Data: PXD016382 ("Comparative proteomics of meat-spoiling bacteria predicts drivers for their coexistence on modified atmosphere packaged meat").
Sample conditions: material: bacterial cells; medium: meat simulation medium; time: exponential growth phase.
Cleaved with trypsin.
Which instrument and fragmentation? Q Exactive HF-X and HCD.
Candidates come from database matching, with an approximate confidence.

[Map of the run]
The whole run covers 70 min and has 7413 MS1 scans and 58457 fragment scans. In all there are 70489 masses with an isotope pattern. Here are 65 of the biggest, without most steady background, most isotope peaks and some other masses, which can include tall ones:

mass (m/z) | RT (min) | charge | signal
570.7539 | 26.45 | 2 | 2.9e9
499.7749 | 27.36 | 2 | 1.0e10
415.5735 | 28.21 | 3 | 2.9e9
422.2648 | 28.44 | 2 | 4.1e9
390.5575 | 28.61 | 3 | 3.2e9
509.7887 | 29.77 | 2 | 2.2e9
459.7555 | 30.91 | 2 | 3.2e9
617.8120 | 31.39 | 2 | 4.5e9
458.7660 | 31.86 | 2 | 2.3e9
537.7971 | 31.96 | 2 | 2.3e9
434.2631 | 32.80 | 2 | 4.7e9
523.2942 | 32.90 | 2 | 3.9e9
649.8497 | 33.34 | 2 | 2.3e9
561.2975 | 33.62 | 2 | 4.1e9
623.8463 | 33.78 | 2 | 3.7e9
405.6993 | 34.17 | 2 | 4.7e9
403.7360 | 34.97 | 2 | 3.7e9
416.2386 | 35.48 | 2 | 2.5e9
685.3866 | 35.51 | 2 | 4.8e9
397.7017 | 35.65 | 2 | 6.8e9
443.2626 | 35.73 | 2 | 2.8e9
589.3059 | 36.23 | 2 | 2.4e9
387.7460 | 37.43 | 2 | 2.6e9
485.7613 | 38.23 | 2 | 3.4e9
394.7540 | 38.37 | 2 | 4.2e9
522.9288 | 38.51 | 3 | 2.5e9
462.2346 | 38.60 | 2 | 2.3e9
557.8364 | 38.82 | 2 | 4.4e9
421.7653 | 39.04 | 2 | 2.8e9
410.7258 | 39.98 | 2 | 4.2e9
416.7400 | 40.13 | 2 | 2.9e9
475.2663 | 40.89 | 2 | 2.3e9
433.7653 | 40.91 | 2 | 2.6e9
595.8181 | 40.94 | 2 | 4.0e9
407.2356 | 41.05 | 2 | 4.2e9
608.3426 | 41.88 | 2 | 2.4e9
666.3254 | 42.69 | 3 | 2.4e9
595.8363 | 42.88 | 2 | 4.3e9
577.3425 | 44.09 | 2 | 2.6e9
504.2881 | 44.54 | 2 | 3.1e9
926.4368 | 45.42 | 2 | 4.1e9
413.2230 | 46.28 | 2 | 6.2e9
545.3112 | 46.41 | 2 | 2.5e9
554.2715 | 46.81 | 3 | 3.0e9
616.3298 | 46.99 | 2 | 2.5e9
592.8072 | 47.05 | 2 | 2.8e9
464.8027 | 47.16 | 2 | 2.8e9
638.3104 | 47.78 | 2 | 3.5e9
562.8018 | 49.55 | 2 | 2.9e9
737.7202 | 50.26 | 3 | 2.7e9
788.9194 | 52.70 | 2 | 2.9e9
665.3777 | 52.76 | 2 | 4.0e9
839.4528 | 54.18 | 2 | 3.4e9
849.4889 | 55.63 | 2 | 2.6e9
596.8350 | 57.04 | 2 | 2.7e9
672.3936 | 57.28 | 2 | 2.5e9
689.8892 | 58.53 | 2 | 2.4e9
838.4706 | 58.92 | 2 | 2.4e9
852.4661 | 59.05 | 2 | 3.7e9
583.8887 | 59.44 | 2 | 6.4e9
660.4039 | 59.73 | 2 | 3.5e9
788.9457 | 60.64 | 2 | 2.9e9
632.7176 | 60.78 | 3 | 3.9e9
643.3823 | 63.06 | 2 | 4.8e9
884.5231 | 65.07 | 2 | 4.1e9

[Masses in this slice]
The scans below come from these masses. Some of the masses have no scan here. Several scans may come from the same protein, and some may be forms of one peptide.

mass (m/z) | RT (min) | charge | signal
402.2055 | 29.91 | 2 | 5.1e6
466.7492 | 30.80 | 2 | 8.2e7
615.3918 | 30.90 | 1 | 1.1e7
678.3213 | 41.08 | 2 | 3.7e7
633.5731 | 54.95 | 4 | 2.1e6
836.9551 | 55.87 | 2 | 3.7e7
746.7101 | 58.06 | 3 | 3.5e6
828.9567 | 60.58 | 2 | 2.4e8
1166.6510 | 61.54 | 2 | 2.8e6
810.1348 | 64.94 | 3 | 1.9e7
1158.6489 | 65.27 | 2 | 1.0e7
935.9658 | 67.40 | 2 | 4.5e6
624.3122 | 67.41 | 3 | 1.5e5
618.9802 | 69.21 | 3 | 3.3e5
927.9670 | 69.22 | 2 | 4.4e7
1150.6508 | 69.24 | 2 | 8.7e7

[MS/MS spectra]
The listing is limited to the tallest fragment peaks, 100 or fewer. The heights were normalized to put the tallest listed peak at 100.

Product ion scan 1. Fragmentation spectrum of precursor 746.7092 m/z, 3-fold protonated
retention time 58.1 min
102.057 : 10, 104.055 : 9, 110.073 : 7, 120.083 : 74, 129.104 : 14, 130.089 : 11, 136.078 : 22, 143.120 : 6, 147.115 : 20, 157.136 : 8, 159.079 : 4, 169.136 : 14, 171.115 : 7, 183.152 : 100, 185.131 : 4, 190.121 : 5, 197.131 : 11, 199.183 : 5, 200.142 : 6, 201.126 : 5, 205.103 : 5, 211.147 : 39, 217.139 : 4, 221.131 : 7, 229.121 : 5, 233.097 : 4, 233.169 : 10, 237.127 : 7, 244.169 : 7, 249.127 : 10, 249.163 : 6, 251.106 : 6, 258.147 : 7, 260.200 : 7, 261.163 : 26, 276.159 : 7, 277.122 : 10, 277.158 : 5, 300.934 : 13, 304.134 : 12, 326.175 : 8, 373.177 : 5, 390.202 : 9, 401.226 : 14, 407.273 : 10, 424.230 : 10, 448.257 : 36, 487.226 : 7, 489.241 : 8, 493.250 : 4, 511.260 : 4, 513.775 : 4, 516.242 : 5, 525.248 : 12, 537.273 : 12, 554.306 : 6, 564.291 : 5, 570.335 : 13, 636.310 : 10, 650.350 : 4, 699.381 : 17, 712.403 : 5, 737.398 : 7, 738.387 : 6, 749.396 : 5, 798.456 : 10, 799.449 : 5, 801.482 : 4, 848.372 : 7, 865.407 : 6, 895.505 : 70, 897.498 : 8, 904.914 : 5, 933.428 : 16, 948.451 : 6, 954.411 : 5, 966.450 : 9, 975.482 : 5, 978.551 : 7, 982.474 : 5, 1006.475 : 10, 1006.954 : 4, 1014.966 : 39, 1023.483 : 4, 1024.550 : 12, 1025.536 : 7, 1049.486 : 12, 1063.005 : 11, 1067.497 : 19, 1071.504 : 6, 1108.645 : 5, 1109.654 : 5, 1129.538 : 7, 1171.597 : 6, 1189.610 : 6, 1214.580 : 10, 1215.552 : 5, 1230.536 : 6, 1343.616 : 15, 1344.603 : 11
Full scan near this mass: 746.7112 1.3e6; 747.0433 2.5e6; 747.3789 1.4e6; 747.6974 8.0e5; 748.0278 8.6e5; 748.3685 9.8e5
Assignments: 147.115 y1 +K | 260.200 y2 +I | 407.273 y3 +F | 570.335 y4 +Y | 699.381 y5 +E | 798.456 y6 +V | 895.505 y7 +P | 448.257 y7 2+ | 1024.550 y8 +E | 171.115 b2 +IG | 865.407 b7 | 966.450 b8 +T | 1067.497 b9 +T | 1214.580 b10 +F | 1343.616 b11 +E | 129.104 y1-H2O | 130.089 y1-NH3 | 277.158 y4-NH3 2+ | 848.372 b7-NH3 | 1049.486 b9-H2O | 525.248 b9-H2O 2+ | 143.120 a2 | 326.175 int EPV | 424.230 int YFI | 489.241 int PVEY | 636.310 int PVEYF | 749.396 int PVEYFI | 102.057 imm E | 104.055 imm M | 120.083 imm F | 136.078 imm Y
Assignment: IGMYRDETTFEPVEYFIK (high, 99%)
Protein: Uracil phosphoribosyltransferase (upp, A0A2X0SG18)

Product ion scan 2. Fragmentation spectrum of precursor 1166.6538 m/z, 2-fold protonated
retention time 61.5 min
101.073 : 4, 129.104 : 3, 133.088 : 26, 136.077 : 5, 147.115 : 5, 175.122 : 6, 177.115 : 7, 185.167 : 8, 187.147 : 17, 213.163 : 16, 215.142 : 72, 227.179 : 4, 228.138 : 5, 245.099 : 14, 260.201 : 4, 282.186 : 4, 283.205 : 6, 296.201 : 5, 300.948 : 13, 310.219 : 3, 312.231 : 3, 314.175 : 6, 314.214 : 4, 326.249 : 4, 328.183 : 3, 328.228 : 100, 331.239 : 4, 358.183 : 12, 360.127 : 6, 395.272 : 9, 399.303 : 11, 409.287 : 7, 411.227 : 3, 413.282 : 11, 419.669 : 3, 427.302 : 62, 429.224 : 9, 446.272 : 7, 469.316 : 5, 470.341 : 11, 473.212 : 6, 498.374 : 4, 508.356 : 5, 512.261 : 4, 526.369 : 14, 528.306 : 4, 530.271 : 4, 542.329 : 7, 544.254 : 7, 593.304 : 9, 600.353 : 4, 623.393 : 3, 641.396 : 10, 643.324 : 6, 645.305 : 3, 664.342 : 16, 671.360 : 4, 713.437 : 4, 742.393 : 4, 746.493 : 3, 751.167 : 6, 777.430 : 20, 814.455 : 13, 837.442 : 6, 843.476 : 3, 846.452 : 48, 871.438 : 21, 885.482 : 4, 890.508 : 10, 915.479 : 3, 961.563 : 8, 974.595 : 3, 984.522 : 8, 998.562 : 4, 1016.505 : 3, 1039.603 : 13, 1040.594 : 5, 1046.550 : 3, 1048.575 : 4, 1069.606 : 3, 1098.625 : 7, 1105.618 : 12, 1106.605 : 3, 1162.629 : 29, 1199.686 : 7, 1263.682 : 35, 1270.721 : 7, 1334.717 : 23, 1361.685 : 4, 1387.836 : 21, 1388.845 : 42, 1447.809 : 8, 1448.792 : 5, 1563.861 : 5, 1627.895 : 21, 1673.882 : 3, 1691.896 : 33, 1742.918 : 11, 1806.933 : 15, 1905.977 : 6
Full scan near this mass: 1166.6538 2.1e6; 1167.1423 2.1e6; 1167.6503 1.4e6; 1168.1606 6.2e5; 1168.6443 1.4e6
Assignments: 147.115 y1 +K | 260.201 y2 +L | 331.239 y3 +A | 446.272 y4 +D | 593.304 y5 +M[Oxidation] | 664.342 y6 +A | 777.430 y7 +L | 890.508 y8 +I | 961.563 y9 +A | 1048.575 y10 +S | 1105.618 y11 +G | 1162.629 y12 +G | 1263.682 y13 +T | 1334.717 y14 +A | 1447.809 y15 +L | 1691.896 y17 +PM[Oxidation] | 846.452 y17 2+ | 1806.933 y18 +D | 1905.977 y19 +V | 215.142 b2 +TL | 328.228 b3 +I | 427.302 b4 +V | 526.369 b5 +V | 641.396 b6 +D | 885.482 b8 +PM[Oxidation] | 998.562 b9 +L | 1069.606 b10 +A | 129.104 y1-H2O | 314.214 y3-NH3 | 1098.625 y12-CH4SO | 1199.686 y13-CH4SO | 1270.721 y14-CH4SO | 1627.895 y17-CH4SO | 1673.882 y17-H2O | 814.455 y17-CH4SO 2+ | 837.442 y17-H2O 2+ | 1742.918 y18-CH4SO | 310.219 b3-H2O | 409.287 b4-H2O | 508.356 b5-H2O | 623.393 b6-H2O | 187.147 a2 | 399.303 a4 | 498.374 a5 | 185.167 int IV-CO | 213.163 int IV | 227.179 int LI | 245.099 int PM[Oxidation] | 312.231 int IVV | 314.175 int VVD | 326.249 int LIV | 358.183 int PM[Oxidation]L | 360.127 int DPM[Oxidation] | 411.227 int VVDP | 429.224 int PM[Oxidation]LA | 473.212 int DPM[Oxidation]L | 530.271 int PM[Oxidation]LAT
Assignment: TLIVVDPM[Oxidation]LATGGSAILAM[Oxidation]DALK (fairly high, 90%)
Protein: Uracil phosphoribosyltransferase (upp, A0A2X0SG18)

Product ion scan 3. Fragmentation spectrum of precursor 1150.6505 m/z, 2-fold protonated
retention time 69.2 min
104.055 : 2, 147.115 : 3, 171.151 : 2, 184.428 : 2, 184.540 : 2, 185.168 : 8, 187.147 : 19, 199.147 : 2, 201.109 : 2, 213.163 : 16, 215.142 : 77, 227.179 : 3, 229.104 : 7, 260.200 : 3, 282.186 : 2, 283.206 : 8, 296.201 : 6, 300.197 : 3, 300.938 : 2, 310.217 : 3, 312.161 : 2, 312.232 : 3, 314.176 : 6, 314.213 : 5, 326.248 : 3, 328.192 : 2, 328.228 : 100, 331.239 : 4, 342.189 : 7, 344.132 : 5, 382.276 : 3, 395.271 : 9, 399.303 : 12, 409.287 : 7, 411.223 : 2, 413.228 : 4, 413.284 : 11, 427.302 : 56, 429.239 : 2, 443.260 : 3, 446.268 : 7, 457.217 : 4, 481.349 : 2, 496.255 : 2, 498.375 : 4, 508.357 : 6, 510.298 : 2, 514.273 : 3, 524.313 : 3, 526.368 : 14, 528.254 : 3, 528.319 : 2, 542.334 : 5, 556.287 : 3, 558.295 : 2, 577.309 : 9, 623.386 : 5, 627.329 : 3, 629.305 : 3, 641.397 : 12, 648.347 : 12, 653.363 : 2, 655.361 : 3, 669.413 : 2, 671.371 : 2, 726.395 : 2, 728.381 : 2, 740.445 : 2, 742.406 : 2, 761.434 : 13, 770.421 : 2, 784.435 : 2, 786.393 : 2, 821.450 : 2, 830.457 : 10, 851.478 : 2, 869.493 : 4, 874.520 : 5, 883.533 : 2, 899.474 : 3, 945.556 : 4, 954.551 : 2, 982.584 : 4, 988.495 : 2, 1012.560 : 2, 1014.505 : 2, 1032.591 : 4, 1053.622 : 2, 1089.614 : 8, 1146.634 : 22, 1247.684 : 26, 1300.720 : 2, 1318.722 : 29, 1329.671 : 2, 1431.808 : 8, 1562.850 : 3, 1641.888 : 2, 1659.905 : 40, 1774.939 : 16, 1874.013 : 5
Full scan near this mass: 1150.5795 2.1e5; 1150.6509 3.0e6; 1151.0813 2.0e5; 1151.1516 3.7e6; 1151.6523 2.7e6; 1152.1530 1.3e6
Relative to scan 2, the neutral mass is about 32.01 Da lighter. Shared peaks include that scan's b3, b4, b5, b6, y1, y2, y3 and y4. Shifted by that mass, divided by the ion's charge: scan 2's y17 to 1659.905, y17 2+ to 830.457, y18 to 1774.939.
Assignments: 147.115 y1 +K | 260.200 y2 +L | 331.239 y3 +A | 446.268 y4 +D | 577.309 y5 +M | 648.347 y6 +A | 761.434 y7 +L | 874.520 y8 +I | 945.556 y9 +A | 1032.591 y10 +S | 1089.614 y11 +G | 1146.634 y12 +G | 1247.684 y13 +T | 1318.722 y14 +A | 1431.808 y15 +L | 1562.850 y16 +M | 1659.905 y17 +P | 830.457 y17 2+ | 1774.939 y18 +D | 1874.013 y19 +V | 215.142 b2 +TL | 328.228 b3 +I | 427.302 b4 +V | 526.368 b5 +V | 641.397 b6 +D | 869.493 b8 +PM | 982.584 b9 +L | 1053.622 b10 +A | 314.213 y3-NH3 | 429.239 y4-NH3 | 1300.720 y14-H2O | 1641.888 y17-H2O | 821.450 y17-H2O 2+ | 310.217 b3-H2O | 409.287 b4-H2O | 508.357 b5-H2O | 623.386 b6-H2O | 851.478 b8-H2O | 187.147 a2 | 399.303 a4 | 498.375 a5 | 171.151 int VV-CO | 185.168 int IV-CO | 199.147 int VV | 201.109 int PM-CO | 213.163 int IV | 227.179 int LI | 229.104 int PM | 312.161 int VDP | 312.232 int IVV | 314.176 int VVD | 326.248 int LIV | 342.189 int PML | 344.132 int DPM | 413.228 int PMLA | 457.217 int DPML | 514.273 int PMLAT | 104.055 imm M
Assignment: TLIVVDPMLATGGSAILAMDALK (high, 99%)
Protein: Uracil phosphoribosyltransferase (upp, A0A2X0SG18)

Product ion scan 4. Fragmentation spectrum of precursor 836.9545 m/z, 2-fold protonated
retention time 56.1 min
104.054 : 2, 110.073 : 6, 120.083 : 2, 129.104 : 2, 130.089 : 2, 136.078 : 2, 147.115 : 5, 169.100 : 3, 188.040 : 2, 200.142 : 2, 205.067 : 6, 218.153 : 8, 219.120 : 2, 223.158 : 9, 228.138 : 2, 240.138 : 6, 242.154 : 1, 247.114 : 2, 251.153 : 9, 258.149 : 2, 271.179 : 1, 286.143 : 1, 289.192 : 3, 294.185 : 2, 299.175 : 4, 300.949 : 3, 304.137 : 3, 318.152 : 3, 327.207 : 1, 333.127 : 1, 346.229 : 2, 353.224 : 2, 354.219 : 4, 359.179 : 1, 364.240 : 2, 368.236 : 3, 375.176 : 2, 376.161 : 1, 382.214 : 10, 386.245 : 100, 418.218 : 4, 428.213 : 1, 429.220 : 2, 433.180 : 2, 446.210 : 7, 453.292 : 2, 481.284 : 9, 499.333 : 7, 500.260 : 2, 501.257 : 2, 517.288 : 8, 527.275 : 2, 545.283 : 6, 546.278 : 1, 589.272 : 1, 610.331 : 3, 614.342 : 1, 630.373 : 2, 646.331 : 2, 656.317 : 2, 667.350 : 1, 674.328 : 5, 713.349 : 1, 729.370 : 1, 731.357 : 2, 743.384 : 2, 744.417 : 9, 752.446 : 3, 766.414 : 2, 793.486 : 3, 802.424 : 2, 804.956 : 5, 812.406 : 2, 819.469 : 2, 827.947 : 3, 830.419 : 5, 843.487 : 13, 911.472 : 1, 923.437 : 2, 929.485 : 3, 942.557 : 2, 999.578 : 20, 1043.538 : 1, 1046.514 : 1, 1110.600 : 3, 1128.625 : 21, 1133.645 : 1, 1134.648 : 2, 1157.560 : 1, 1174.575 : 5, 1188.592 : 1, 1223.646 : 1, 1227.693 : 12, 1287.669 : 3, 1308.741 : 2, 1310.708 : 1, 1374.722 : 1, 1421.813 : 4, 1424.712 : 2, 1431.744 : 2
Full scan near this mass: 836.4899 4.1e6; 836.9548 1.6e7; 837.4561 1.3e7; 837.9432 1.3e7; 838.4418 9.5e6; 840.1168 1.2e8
Assignments: 147.115 y1 +K | 218.153 y2 +A | 289.192 y3 +A | 386.245 y4 +P | 499.333 y5 +I | 630.373 y6 +M | 744.417 y7 +N | 843.487 y8 +V | 942.557 y9 +V | 999.578 y10 +G | 1128.625 y11 +E | 1227.693 y12 +V | 1374.722 y13 +M[Oxidation] | 1431.744 y14 +G | 242.154 b3 +AGL | 299.175 b4 +G | 446.210 b5 +M[Oxidation] | 545.283 b6 +V | 674.328 b7 +E | 731.357 b8 +G | 830.419 b9 +V | 929.485 b10 +V | 1043.538 b11 +N | 1174.575 b12 +M | 1287.669 b13 +I | 129.104 y1-H2O | 130.089 y1-NH3 | 200.142 y2-H2O | 271.179 y3-H2O | 368.236 y4-H2O | 382.214 b5-CH4SO | 481.284 b6-CH4SO | 527.275 b6-H2O | 610.331 b7-CH4SO | 656.317 b7-H2O | 667.350 b8-CH4SO | 812.406 b9-H2O | 911.472 b10-H2O | 1157.560 b12-NH3 | 418.218 a5 | 517.288 a6 | 646.331 a7 | 802.424 a9 | 804.956 precursor-CH4SO 2+ | 827.947 precursor-H2O 2+ | 169.100 int PA | 205.067 int GM[Oxidation] | 219.120 int M[Oxidation]V-CO | 228.138 int GLG | 240.138 int PAA | 247.114 int M[Oxidation]V | 286.143 int VEG | 304.137 int GM[Oxidation]V | 318.152 int LGM[Oxidation] | 353.224 int IPAA | 359.179 int NMI | 375.176 int GLGM[Oxidation] | 376.161 int M[Oxidation]VE | 433.180 int GM[Oxidation]VE | 104.054 imm M
Assignment: AGLGM[Oxidation]VEGVVNMIPAAK (high, 99%)
Protein: Uracil phosphoribosyltransferase (upp, A0A2X0SG18)

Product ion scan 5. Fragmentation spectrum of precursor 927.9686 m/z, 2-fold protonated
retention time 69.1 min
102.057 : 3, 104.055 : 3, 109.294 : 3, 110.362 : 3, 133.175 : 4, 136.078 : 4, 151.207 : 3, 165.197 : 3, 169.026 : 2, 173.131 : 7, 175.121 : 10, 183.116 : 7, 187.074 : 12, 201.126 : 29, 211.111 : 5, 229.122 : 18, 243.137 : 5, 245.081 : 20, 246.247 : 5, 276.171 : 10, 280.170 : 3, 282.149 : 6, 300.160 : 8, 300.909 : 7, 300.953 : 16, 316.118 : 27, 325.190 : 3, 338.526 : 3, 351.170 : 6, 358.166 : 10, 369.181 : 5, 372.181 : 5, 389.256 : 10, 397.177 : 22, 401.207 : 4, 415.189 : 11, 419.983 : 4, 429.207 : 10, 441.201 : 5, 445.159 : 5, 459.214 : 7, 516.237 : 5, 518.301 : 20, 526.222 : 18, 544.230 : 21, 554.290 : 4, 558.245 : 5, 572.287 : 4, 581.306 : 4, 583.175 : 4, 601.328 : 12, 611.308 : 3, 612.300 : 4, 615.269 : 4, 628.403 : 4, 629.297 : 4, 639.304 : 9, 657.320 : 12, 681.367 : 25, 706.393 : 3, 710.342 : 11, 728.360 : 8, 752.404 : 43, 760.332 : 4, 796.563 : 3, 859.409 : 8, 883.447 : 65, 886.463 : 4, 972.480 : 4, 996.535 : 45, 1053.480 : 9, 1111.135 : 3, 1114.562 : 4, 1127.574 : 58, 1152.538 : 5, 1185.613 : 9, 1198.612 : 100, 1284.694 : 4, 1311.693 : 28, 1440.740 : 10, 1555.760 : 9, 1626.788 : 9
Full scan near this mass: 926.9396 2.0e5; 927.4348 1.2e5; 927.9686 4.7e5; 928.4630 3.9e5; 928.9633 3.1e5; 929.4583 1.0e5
Assignments: 175.121 y1 +R | 276.171 y2 +T | 389.256 y3 +I | 518.301 y4 +E | 681.367 y5 +Y | 752.404 y6 +A | 883.447 y7 +M | 996.535 y8 +L | 1127.574 y9 +M | 1198.612 y10 +A | 1311.693 y11 +I | 1440.740 y12 +E | 1555.760 y13 +D | 229.122 b2 +EV | 300.160 b3 +A | 415.189 b4 +D | 544.230 b5 +E | 657.320 b6 +I | 728.360 b7 +A | 972.480 b9 +ML | 211.111 b2-H2O | 282.149 b3-H2O | 397.177 b4-H2O | 526.222 b5-H2O | 639.304 b6-H2O | 710.342 b7-H2O | 102.057 a1 | 201.126 a2 | 516.237 a5 | 187.074 int AD | 243.137 int EI | 245.081 int DE | 316.118 int ADE | 358.166 int DEI | 429.207 int ADEI | 104.055 imm M | 136.078 imm Y
Assignment: EVADEIAMLMAYEITR (high, 99%)
Protein: Uracil phosphoribosyltransferase (upp, A0A2X0SG18)

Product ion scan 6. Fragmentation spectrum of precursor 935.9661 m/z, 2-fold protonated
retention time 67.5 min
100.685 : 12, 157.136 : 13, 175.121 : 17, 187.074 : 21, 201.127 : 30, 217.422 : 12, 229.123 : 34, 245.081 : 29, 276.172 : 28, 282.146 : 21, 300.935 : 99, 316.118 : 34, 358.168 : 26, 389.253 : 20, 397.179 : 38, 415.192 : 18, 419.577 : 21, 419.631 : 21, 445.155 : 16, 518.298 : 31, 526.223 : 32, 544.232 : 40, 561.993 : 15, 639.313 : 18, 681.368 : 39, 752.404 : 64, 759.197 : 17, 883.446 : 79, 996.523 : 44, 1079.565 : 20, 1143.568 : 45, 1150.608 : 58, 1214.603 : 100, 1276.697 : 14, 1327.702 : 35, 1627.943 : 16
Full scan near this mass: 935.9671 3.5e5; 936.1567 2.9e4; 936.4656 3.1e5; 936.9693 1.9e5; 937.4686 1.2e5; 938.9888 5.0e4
Compared with scan 5, this peptide measures about 15.99 Da heavier. The peaks in common include that scan's y1, y2, y3, y4, y5, y6, y7 and y8. Shifted by that mass: that scan's y9 to 1143.568, y10 to 1214.603, y11 to 1327.702.
Assignments: 175.121 y1 +R | 276.172 y2 +T | 389.253 y3 +I | 518.298 y4 +E | 681.368 y5 +Y | 752.404 y6 +A | 883.446 y7 +M | 996.523 y8 +L | 1143.568 y9 +M[Oxidation] | 1214.603 y10 +A | 1327.702 y11 +I | 229.123 b2 +EV | 415.192 b4 +AD | 544.232 b5 +E | 1079.565 y9-CH4SO | 1150.608 y10-CH4SO | 282.146 b3-H2O | 397.179 b4-H2O | 526.223 b5-H2O | 639.313 b6-H2O | 201.127 a2 | 187.074 int AD | 245.081 int DE | 316.118 int ADE | 358.168 int DEI
Assignment: EVADEIAM[Oxidation]LMAYEITR (high, 99%)
Protein: Uracil phosphoribosyltransferase (upp, A0A2X0SG18)

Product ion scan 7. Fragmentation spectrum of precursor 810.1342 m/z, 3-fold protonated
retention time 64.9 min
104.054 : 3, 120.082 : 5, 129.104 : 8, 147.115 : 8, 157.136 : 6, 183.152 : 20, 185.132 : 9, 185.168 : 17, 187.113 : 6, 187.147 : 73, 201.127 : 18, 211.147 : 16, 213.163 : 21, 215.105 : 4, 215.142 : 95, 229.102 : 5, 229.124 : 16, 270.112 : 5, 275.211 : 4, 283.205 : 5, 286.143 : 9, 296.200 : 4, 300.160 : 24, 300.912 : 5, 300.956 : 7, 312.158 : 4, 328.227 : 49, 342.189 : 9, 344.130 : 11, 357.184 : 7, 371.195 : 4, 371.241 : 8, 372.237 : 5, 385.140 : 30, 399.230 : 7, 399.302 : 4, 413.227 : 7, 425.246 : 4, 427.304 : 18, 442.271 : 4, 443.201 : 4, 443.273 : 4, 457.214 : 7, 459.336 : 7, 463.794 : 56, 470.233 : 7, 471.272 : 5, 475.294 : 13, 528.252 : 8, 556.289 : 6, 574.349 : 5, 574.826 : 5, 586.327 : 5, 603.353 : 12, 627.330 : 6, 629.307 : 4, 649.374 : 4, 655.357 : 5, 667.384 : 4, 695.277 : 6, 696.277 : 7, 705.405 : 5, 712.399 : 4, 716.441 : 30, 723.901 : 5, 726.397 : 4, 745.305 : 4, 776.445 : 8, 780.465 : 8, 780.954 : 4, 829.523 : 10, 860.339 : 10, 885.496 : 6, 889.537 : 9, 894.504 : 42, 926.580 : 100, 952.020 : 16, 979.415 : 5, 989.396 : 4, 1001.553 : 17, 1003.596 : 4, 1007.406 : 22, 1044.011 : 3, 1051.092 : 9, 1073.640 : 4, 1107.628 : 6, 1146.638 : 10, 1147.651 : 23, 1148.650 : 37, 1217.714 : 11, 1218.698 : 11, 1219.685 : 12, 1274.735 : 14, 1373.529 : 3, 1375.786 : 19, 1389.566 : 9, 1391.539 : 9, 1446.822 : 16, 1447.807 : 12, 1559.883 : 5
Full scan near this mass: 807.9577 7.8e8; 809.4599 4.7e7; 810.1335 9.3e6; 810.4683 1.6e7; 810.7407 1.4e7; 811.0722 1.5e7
Against scan 3, the neutral mass is about 128.09 Da heavier. The peaks in common include that scan's b2, b3, b4 and y1. Moved by the same mass: that scan's y3 to 459.336 (y4 here), y5 to 705.405 (y6 here), y6 to 776.445 (y7 here), y7 to 889.537 (y8 here), y9 to 1073.640 (y10 here).
Assignments: 147.115 y1 +K | 275.211 y2 +K | 459.336 y4 +AL | 705.405 y6 +MD | 776.445 y7 +A | 889.537 y8 +L | 1073.640 y10 +AI | 1217.714 y12 +GS | 1274.735 y13 +G | 1375.786 y14 +T | 1446.822 y15 +A | 780.465 y16 2+ +L | 894.504 y18 2+ +PM | 952.020 y19 2+ +D | 1001.553 y20 2+ +V | 1051.092 y21 2+ +V | 1107.628 y22 2+ +I | 215.142 b2 +TL | 328.227 b3 +I | 427.304 b4 +V | 129.104 y1-H2O | 885.496 y18-H2O 2+ | 187.147 a2 | 399.302 a4 | 300.160 int DAL | 312.158 int VDP | 342.189 int PML | 344.130 int DPM | 413.227 int PMLA | 443.201 int VDPM | 104.054 imm M
Assignment: TLIVVDPMLATGGSAILAMDALKK (high, 99%)
Protein: Uracil phosphoribosyltransferase (upp, A0A2X0SG18)

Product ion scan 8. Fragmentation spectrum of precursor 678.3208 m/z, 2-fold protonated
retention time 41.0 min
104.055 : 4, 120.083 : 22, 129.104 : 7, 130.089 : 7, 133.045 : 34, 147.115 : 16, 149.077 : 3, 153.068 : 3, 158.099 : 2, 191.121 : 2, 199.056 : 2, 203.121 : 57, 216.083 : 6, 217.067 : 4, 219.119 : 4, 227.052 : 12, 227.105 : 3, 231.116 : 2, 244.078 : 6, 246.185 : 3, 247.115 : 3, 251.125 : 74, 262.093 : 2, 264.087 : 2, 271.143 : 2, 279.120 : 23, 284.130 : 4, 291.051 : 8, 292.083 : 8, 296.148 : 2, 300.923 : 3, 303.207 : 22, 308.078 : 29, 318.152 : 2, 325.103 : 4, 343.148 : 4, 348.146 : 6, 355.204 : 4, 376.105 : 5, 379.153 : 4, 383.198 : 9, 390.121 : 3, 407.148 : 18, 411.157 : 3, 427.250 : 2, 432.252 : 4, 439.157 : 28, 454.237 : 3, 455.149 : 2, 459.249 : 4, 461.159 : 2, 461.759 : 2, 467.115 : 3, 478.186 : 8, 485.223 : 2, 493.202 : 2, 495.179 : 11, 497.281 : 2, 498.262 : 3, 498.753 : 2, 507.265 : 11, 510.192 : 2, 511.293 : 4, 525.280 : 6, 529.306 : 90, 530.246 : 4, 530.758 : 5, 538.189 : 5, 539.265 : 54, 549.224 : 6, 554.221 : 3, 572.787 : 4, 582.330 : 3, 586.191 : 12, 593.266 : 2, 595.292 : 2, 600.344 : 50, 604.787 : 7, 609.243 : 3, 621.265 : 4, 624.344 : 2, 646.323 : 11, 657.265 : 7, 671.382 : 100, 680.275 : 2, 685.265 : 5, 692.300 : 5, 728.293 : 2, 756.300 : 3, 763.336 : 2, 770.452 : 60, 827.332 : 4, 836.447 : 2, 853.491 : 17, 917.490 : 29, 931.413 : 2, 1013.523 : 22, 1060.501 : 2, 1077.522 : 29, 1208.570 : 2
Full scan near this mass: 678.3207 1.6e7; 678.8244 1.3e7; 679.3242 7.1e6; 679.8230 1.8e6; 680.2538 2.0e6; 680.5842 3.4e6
Assignments: 147.115 y1 +K | 246.185 y2 +V | 303.207 y3 +G | 432.252 y4 +E | 529.306 y5 +P | 600.344 y6 +A | 671.382 y7 +A | 770.452 y8 +V | 917.490 y9 +M[Oxidation] | 459.249 y9 2+ | 1077.522 y10 +C[Carbamidomethyl] | 539.265 y10 2+ | 1208.570 y11 +M | 604.787 y11 2+ | 279.120 b2 +FM | 439.157 b3 +C[Carbamidomethyl] | 586.191 b4 +M[Oxidation] | 685.265 b5 +V | 756.300 b6 +A | 827.332 b7 +A | 129.104 y1-H2O | 130.089 y1-NH3 | 511.293 y5-H2O | 582.330 y6-H2O | 853.491 y9-CH4SO | 427.250 y9-CH4SO 2+ | 1013.523 y10-CH4SO | 1060.501 y10-NH3 | 507.265 y10-CH4SO 2+ | 572.787 y11-CH4SO 2+ | 621.265 b5-CH4SO | 692.300 b6-CH4SO | 763.336 b7-CH4SO | 251.125 a2 | 411.157 a3 | 657.265 a5 | 646.323 precursor-CH4SO 2+ | 219.119 int M[Oxidation]V-CO | 227.105 int PE | 247.115 int M[Oxidation]V | 264.087 int MC[Carbamidomethyl]-CO | 284.130 int PEG | 292.083 int MC[Carbamidomethyl] | 308.078 int C[Carbamidomethyl]M[Oxidation] | 318.152 int M[Oxidation]VA | 383.198 int PEGV | 407.148 int C[Carbamidomethyl]M[Oxidation]V | 478.186 int C[Carbamidomethyl]M[Oxidation]VA | 538.189 int MC[Carbamidomethyl]M[Oxidation]V | 104.055 imm M | 120.083 imm F | 133.045 imm C(cam)
Assignment: FMC[Carbamidomethyl]M[Oxidation]VAAPEGVK (high, 99%)
Protein: Uracil phosphoribosyltransferase (upp, A0A2X0SG18)

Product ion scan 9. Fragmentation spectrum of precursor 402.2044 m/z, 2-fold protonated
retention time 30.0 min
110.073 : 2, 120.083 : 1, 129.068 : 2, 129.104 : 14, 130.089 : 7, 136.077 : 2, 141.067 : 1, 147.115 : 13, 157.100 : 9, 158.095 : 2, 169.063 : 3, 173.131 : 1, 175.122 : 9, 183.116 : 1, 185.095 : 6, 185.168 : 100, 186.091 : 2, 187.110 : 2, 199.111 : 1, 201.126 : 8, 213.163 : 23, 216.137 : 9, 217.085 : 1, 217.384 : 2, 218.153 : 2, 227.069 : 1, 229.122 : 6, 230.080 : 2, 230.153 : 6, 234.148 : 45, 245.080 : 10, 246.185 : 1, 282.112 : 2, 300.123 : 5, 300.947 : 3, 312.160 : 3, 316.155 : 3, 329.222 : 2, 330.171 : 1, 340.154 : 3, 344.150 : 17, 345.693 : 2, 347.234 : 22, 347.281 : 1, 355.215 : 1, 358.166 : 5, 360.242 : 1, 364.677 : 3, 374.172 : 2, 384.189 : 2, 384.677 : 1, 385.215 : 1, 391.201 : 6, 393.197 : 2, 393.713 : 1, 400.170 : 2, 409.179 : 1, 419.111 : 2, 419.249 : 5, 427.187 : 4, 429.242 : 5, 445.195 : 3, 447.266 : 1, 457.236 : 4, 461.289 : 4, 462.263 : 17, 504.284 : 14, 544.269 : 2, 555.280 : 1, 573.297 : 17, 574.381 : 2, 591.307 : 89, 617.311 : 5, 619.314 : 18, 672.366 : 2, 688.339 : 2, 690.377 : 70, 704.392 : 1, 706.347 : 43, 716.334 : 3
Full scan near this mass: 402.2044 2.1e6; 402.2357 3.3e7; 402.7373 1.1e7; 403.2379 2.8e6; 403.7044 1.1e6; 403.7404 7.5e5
Assignments: 175.122 y1 +R | 391.201 y3 +SE | 504.284 y4 +I | 619.314 y5 +D | 706.347 y6 +S | 185.095 b2 +PS | 300.123 b3 +D | 158.095 y1-NH3 | 374.172 y3-NH3 | 688.339 y6-H2O | 282.112 b3-H2O | 157.100 a2 | 393.197 precursor-H2O 2+
Assignment: PSDISER (high, 98%)
Protein: Uracil phosphoribosyltransferase (upp, A0A2X0SG18)

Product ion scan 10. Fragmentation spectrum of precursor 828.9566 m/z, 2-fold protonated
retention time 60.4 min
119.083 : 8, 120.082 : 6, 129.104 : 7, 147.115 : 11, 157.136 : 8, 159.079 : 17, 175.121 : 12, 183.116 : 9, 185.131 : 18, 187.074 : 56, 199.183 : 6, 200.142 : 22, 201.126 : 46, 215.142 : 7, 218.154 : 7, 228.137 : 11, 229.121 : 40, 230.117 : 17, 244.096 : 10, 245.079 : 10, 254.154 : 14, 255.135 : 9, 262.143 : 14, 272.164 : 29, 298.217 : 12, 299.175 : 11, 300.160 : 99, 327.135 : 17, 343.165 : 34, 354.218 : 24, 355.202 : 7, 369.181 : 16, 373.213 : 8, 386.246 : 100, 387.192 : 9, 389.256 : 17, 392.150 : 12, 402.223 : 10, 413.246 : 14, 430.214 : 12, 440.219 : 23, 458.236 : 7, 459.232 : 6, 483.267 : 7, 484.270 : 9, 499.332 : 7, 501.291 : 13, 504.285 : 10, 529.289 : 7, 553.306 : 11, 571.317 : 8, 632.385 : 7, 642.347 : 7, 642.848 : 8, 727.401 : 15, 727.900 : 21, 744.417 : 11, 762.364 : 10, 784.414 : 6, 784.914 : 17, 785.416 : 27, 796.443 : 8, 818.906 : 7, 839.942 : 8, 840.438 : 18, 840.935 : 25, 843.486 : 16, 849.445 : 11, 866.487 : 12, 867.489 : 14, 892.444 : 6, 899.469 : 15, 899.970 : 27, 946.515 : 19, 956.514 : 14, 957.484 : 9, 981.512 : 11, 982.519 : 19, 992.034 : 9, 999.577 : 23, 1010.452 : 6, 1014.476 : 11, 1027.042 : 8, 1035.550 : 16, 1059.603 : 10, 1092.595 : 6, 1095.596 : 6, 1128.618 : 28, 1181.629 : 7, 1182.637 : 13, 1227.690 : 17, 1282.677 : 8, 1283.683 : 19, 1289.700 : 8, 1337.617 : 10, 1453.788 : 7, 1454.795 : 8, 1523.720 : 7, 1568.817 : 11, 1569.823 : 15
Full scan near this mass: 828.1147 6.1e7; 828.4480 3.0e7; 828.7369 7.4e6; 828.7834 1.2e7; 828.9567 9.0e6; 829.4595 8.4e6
Compared with scan 4, the neutral mass is about 16.00 Da lighter. Shared peaks include that scan's y2, y4, y5, y7, y8, y10, y11 and y12. Shifted by that mass: scan 4's b5 to 430.214, b6 to 529.289.
Assignments: 147.115 y1 +K | 218.154 y2 +A | 386.246 y4 +PA | 499.332 y5 +I | 744.417 y7 +NM | 843.486 y8 +V | 999.577 y10 +GV | 1128.618 y11 +E | 1227.690 y12 +V | 299.175 b4 | 430.214 b5 +M | 529.289 b6 +V | 129.104 y1-H2O | 200.142 y2-H2O | 201.126 y2-NH3 | 272.164 y3-NH3 | 1568.817 y16-NH3 | 784.914 y16-NH3 2+ | 402.223 a5 | 501.291 a6 | 228.137 int GLG | 785.416 y16-NH3 2+ iso1 | 1569.823 y16-NH3 iso1
Assignment: AGLGMVEGVVNMIPAAK (high, 99%)
Protein: Uracil phosphoribosyltransferase (upp, A0A2X0SG18)
Looks chimeric with: LALATELGADMVINVK, 2+, precursor 829.48. Ions: 185.131 b2 | 298.217 b3 | 946.515 y9 | 1059.603 y10 | 1289.700 y12

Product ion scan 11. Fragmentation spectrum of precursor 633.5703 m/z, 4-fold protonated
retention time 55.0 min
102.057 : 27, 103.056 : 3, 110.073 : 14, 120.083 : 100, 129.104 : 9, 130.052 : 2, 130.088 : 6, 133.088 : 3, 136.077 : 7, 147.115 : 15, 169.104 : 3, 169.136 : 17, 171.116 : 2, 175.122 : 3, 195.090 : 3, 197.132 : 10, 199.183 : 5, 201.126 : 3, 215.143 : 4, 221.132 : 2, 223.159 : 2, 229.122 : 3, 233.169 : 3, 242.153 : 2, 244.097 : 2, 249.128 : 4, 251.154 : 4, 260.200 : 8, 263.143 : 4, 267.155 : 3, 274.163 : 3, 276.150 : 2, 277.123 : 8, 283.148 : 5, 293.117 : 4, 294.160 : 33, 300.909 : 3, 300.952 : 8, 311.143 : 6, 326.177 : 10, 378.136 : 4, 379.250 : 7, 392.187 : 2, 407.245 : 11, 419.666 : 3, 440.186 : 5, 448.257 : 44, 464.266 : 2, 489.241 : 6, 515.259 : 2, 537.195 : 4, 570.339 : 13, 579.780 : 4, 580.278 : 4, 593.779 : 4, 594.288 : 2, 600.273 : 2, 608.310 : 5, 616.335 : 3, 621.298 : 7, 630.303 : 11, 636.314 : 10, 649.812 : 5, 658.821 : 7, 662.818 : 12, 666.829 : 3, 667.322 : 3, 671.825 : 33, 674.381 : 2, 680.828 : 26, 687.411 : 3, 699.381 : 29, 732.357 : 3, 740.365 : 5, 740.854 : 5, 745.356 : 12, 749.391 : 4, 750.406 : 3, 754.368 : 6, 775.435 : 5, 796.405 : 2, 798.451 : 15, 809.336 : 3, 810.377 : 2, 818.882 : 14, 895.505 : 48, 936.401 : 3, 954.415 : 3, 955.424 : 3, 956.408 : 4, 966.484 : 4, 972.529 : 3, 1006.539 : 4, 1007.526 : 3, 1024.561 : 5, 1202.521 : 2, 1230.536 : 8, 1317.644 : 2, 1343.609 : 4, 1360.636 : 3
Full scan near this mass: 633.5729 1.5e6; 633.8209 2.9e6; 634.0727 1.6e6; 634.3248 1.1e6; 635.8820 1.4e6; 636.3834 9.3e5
Against scan 1, the neutral mass is about 293.15 Da heavier. Recurring here: scan 1's y1, y2, y4, y5, y6, y7 and y7 2+. Moved by the same mass: that scan's b2 to 464.266 (b5 here).
Assignments: 147.115 y1 +K | 260.200 y2 +I | 570.339 y4 +YF | 699.381 y5 +E | 798.451 y6 +V | 895.505 y7 +P | 448.257 y7 2+ | 294.160 b3 +VGH | 407.245 b4 +I | 464.266 b5 +G | 515.259 b9 2+ | 579.780 b10 2+ +E | 630.303 b11 2+ +T | 680.828 b12 2+ +T | 754.368 b13 2+ +F | 818.882 b14 2+ +E | 130.088 y1-NH3 | 1006.539 y8-H2O | 1007.526 y8-NH3 | 276.150 b3-H2O | 740.365 b7-H2O | 621.298 b11-H2O 2+ | 671.825 b12-H2O 2+ | 745.356 b13-H2O 2+ | 810.377 b14-NH3 2+ | 129.104 a2 | 379.250 a4 | 169.136 int PV-CO | 171.116 int IG | 195.090 int GH | 197.132 int PV | 201.126 int VE-CO | 221.132 int TF-CO | 223.159 int HI-CO | 229.122 int VE | 249.128 int TF | 251.154 int HI | 277.123 int FE | 283.148 int YF-CO | 293.117 int EY | 311.143 int YF | 326.177 int EPV | 392.187 int VEY | 440.186 int EYF | 489.241 int PVEY | 636.314 int PVEYF | 102.057 imm E | 110.073 imm H | 120.083 imm F | 136.077 imm Y | 580.278 b10 2+ iso1
Assignment: VGHIGMYRDETTFEPVEYFIK (high, 99%)
Protein: Uracil phosphoribosyltransferase (upp, A0A2X0SG18)

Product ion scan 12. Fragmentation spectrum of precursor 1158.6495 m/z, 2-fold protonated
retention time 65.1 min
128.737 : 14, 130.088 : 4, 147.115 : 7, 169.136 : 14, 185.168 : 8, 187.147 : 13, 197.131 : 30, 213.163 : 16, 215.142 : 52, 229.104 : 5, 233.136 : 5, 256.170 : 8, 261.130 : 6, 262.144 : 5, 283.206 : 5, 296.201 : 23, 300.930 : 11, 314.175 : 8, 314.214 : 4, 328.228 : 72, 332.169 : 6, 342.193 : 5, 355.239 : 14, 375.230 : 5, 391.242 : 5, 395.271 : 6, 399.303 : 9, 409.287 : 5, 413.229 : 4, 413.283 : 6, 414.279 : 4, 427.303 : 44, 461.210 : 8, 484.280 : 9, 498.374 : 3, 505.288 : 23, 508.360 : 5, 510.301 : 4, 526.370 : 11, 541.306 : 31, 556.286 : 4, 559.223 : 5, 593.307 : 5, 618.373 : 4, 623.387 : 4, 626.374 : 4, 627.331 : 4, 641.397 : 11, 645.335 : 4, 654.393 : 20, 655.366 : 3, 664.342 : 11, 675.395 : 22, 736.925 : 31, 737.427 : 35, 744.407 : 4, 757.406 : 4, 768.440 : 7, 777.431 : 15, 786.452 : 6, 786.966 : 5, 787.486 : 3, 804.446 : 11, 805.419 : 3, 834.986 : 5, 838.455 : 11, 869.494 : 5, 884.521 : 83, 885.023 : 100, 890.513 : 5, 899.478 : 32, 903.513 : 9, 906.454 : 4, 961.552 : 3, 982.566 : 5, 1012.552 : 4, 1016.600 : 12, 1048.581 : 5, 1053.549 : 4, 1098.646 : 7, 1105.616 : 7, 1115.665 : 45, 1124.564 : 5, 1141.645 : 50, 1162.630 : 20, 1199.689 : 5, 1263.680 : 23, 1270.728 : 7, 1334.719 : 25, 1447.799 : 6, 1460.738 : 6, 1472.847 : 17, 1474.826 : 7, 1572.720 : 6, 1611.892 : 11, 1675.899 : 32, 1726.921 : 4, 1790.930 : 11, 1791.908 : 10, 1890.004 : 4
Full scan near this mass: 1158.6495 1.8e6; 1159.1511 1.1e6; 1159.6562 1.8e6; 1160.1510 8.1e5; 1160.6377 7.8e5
Relative to scan 2, this peptide measures about 16.01 Da lighter. The peaks in common include that scan's y8, y9, y10, y11, y12, y13, y14 and y15. Shifted by that mass, divided by the ion's charge: that scan's b8 to 869.494, y17 to 1675.899, y17 2+ to 838.455, y18 to 1790.930, y19 to 1890.004.
Assignments: 147.115 y1 +K | 593.307 y5 | 664.342 y6 +A | 777.431 y7 +L | 890.513 y8 +I | 961.552 y9 +A | 1048.581 y10 +S | 1105.616 y11 +G | 1162.630 y12 +G | 1263.680 y13 +T | 1334.719 y14 +A | 1447.799 y15 +L | 1675.899 y17 +PM | 838.455 y17 2+ | 1790.930 y18 +D | 1890.004 y19 +V | 215.142 b2 +TL | 328.228 b3 +I | 427.303 b4 +V | 526.370 b5 +V | 641.397 b6 +D | 869.494 b8 +PM | 130.088 y1-NH3 | 314.214 y3-NH3 | 1611.892 y17-CH4SO | 1726.921 y18-CH4SO | 197.131 b2-H2O | 409.287 b4-H2O | 508.360 b5-H2O | 623.387 b6-H2O | 187.147 a2 | 399.303 a4 | 498.374 a5 | 314.175 int VVD | 332.169 int LAM[Oxidation] | 413.229 int PMLA
Assignment: TLIVVDPMLATGGSAILAM[Oxidation]DALK (high, 99%)
Protein: Uracil phosphoribosyltransferase (upp, A0A2X0SG18)

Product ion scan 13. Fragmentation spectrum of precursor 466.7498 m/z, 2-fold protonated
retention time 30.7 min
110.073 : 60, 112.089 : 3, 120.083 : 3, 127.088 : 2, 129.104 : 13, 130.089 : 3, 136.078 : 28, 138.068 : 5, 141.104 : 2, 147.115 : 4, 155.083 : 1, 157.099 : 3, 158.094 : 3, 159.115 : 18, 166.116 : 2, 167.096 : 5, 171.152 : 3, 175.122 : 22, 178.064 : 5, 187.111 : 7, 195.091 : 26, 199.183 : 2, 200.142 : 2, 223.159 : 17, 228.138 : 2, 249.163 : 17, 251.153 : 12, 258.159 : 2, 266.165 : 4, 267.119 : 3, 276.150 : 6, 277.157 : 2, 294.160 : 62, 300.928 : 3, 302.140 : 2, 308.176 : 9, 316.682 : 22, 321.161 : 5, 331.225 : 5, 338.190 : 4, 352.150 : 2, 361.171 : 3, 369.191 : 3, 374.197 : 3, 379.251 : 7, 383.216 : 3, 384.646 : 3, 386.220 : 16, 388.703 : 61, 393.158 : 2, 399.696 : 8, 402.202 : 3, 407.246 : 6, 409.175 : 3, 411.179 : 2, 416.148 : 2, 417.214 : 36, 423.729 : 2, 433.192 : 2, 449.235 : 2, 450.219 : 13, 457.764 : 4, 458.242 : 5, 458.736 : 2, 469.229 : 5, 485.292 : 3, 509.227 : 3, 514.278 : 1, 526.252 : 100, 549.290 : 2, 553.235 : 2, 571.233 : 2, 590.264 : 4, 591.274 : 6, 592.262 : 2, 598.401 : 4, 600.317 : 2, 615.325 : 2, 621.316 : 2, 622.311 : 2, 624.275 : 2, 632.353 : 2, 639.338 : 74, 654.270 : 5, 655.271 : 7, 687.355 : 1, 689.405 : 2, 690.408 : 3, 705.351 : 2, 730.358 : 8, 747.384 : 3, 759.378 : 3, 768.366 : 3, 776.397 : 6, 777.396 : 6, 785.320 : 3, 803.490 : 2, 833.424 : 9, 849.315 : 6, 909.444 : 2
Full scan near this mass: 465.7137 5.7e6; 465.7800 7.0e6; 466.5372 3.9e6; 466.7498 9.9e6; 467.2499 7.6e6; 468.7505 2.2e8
Assignments: 175.122 y1 +R | 338.190 y2 +Y | 469.229 y3 +M | 526.252 y4 +G | 639.338 y5 +I | 776.397 y6 +H | 388.703 y6 2+ | 833.424 y7 +G | 417.214 y7 2+ | 157.099 b2 +VG | 294.160 b3 +H | 407.246 b4 +I | 158.094 y1-NH3 | 321.161 y2-NH3 | 509.227 y4-NH3 | 622.311 y5-NH3 | 759.378 y6-NH3 | 276.150 b3-H2O | 129.104 a2 | 266.165 a3 | 379.251 a4 | 167.096 int GH-CO | 195.091 int GH | 223.159 int HI-CO | 251.153 int HI | 308.176 int GHI | 110.073 imm H | 112.089 imm R-NH3 | 136.078 imm Y
Assignment: VGHIGMYR (high, 99%)
Protein: Uracil phosphoribosyltransferase (upp, A0A2X0SG18)

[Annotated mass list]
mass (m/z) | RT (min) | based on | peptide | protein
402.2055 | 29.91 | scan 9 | PSDISER | upp
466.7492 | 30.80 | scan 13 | VGHIGMYR | upp
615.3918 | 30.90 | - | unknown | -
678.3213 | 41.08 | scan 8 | FMC[Carbamidomethyl]M[Oxidation]VAAPEGVK | upp
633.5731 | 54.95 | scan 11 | VGHIGMYRDETTFEPVEYFIK | upp
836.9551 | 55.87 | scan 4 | AGLGM[Oxidation]VEGVVNMIPAAK | upp
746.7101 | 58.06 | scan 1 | IGMYRDETTFEPVEYFIK | upp
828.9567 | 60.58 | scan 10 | AGLGMVEGVVNMIPAAK | upp
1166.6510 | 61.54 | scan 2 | TLIVVDPM[Oxidation]LATGGSAILAM[Oxidation]DALK | upp
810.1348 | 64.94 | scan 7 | TLIVVDPMLATGGSAILAMDALKK | upp
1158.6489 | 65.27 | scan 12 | TLIVVDPMLATGGSAILAM[Oxidation]DALK | upp
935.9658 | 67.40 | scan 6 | EVADEIAM[Oxidation]LMAYEITR | upp
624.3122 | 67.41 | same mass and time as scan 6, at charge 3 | EVADEIAM[Oxidation]LMAYEITR | upp
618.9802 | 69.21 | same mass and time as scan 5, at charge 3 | EVADEIAMLMAYEITR | upp
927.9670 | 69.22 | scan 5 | EVADEIAMLMAYEITR | upp
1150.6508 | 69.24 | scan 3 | TLIVVDPMLATGGSAILAMDALK | upp

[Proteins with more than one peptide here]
- Scans 1, 2, 3, 4, 5, 6, 7, 8, 9, 10, 11, 12 and 13: 9 peptides of Uracil phosphoribosyltransferase (upp, A0A2X0SG18). These scans cover residues 33-48, 82-119, 121-151 and 159-170 of its 211 residues.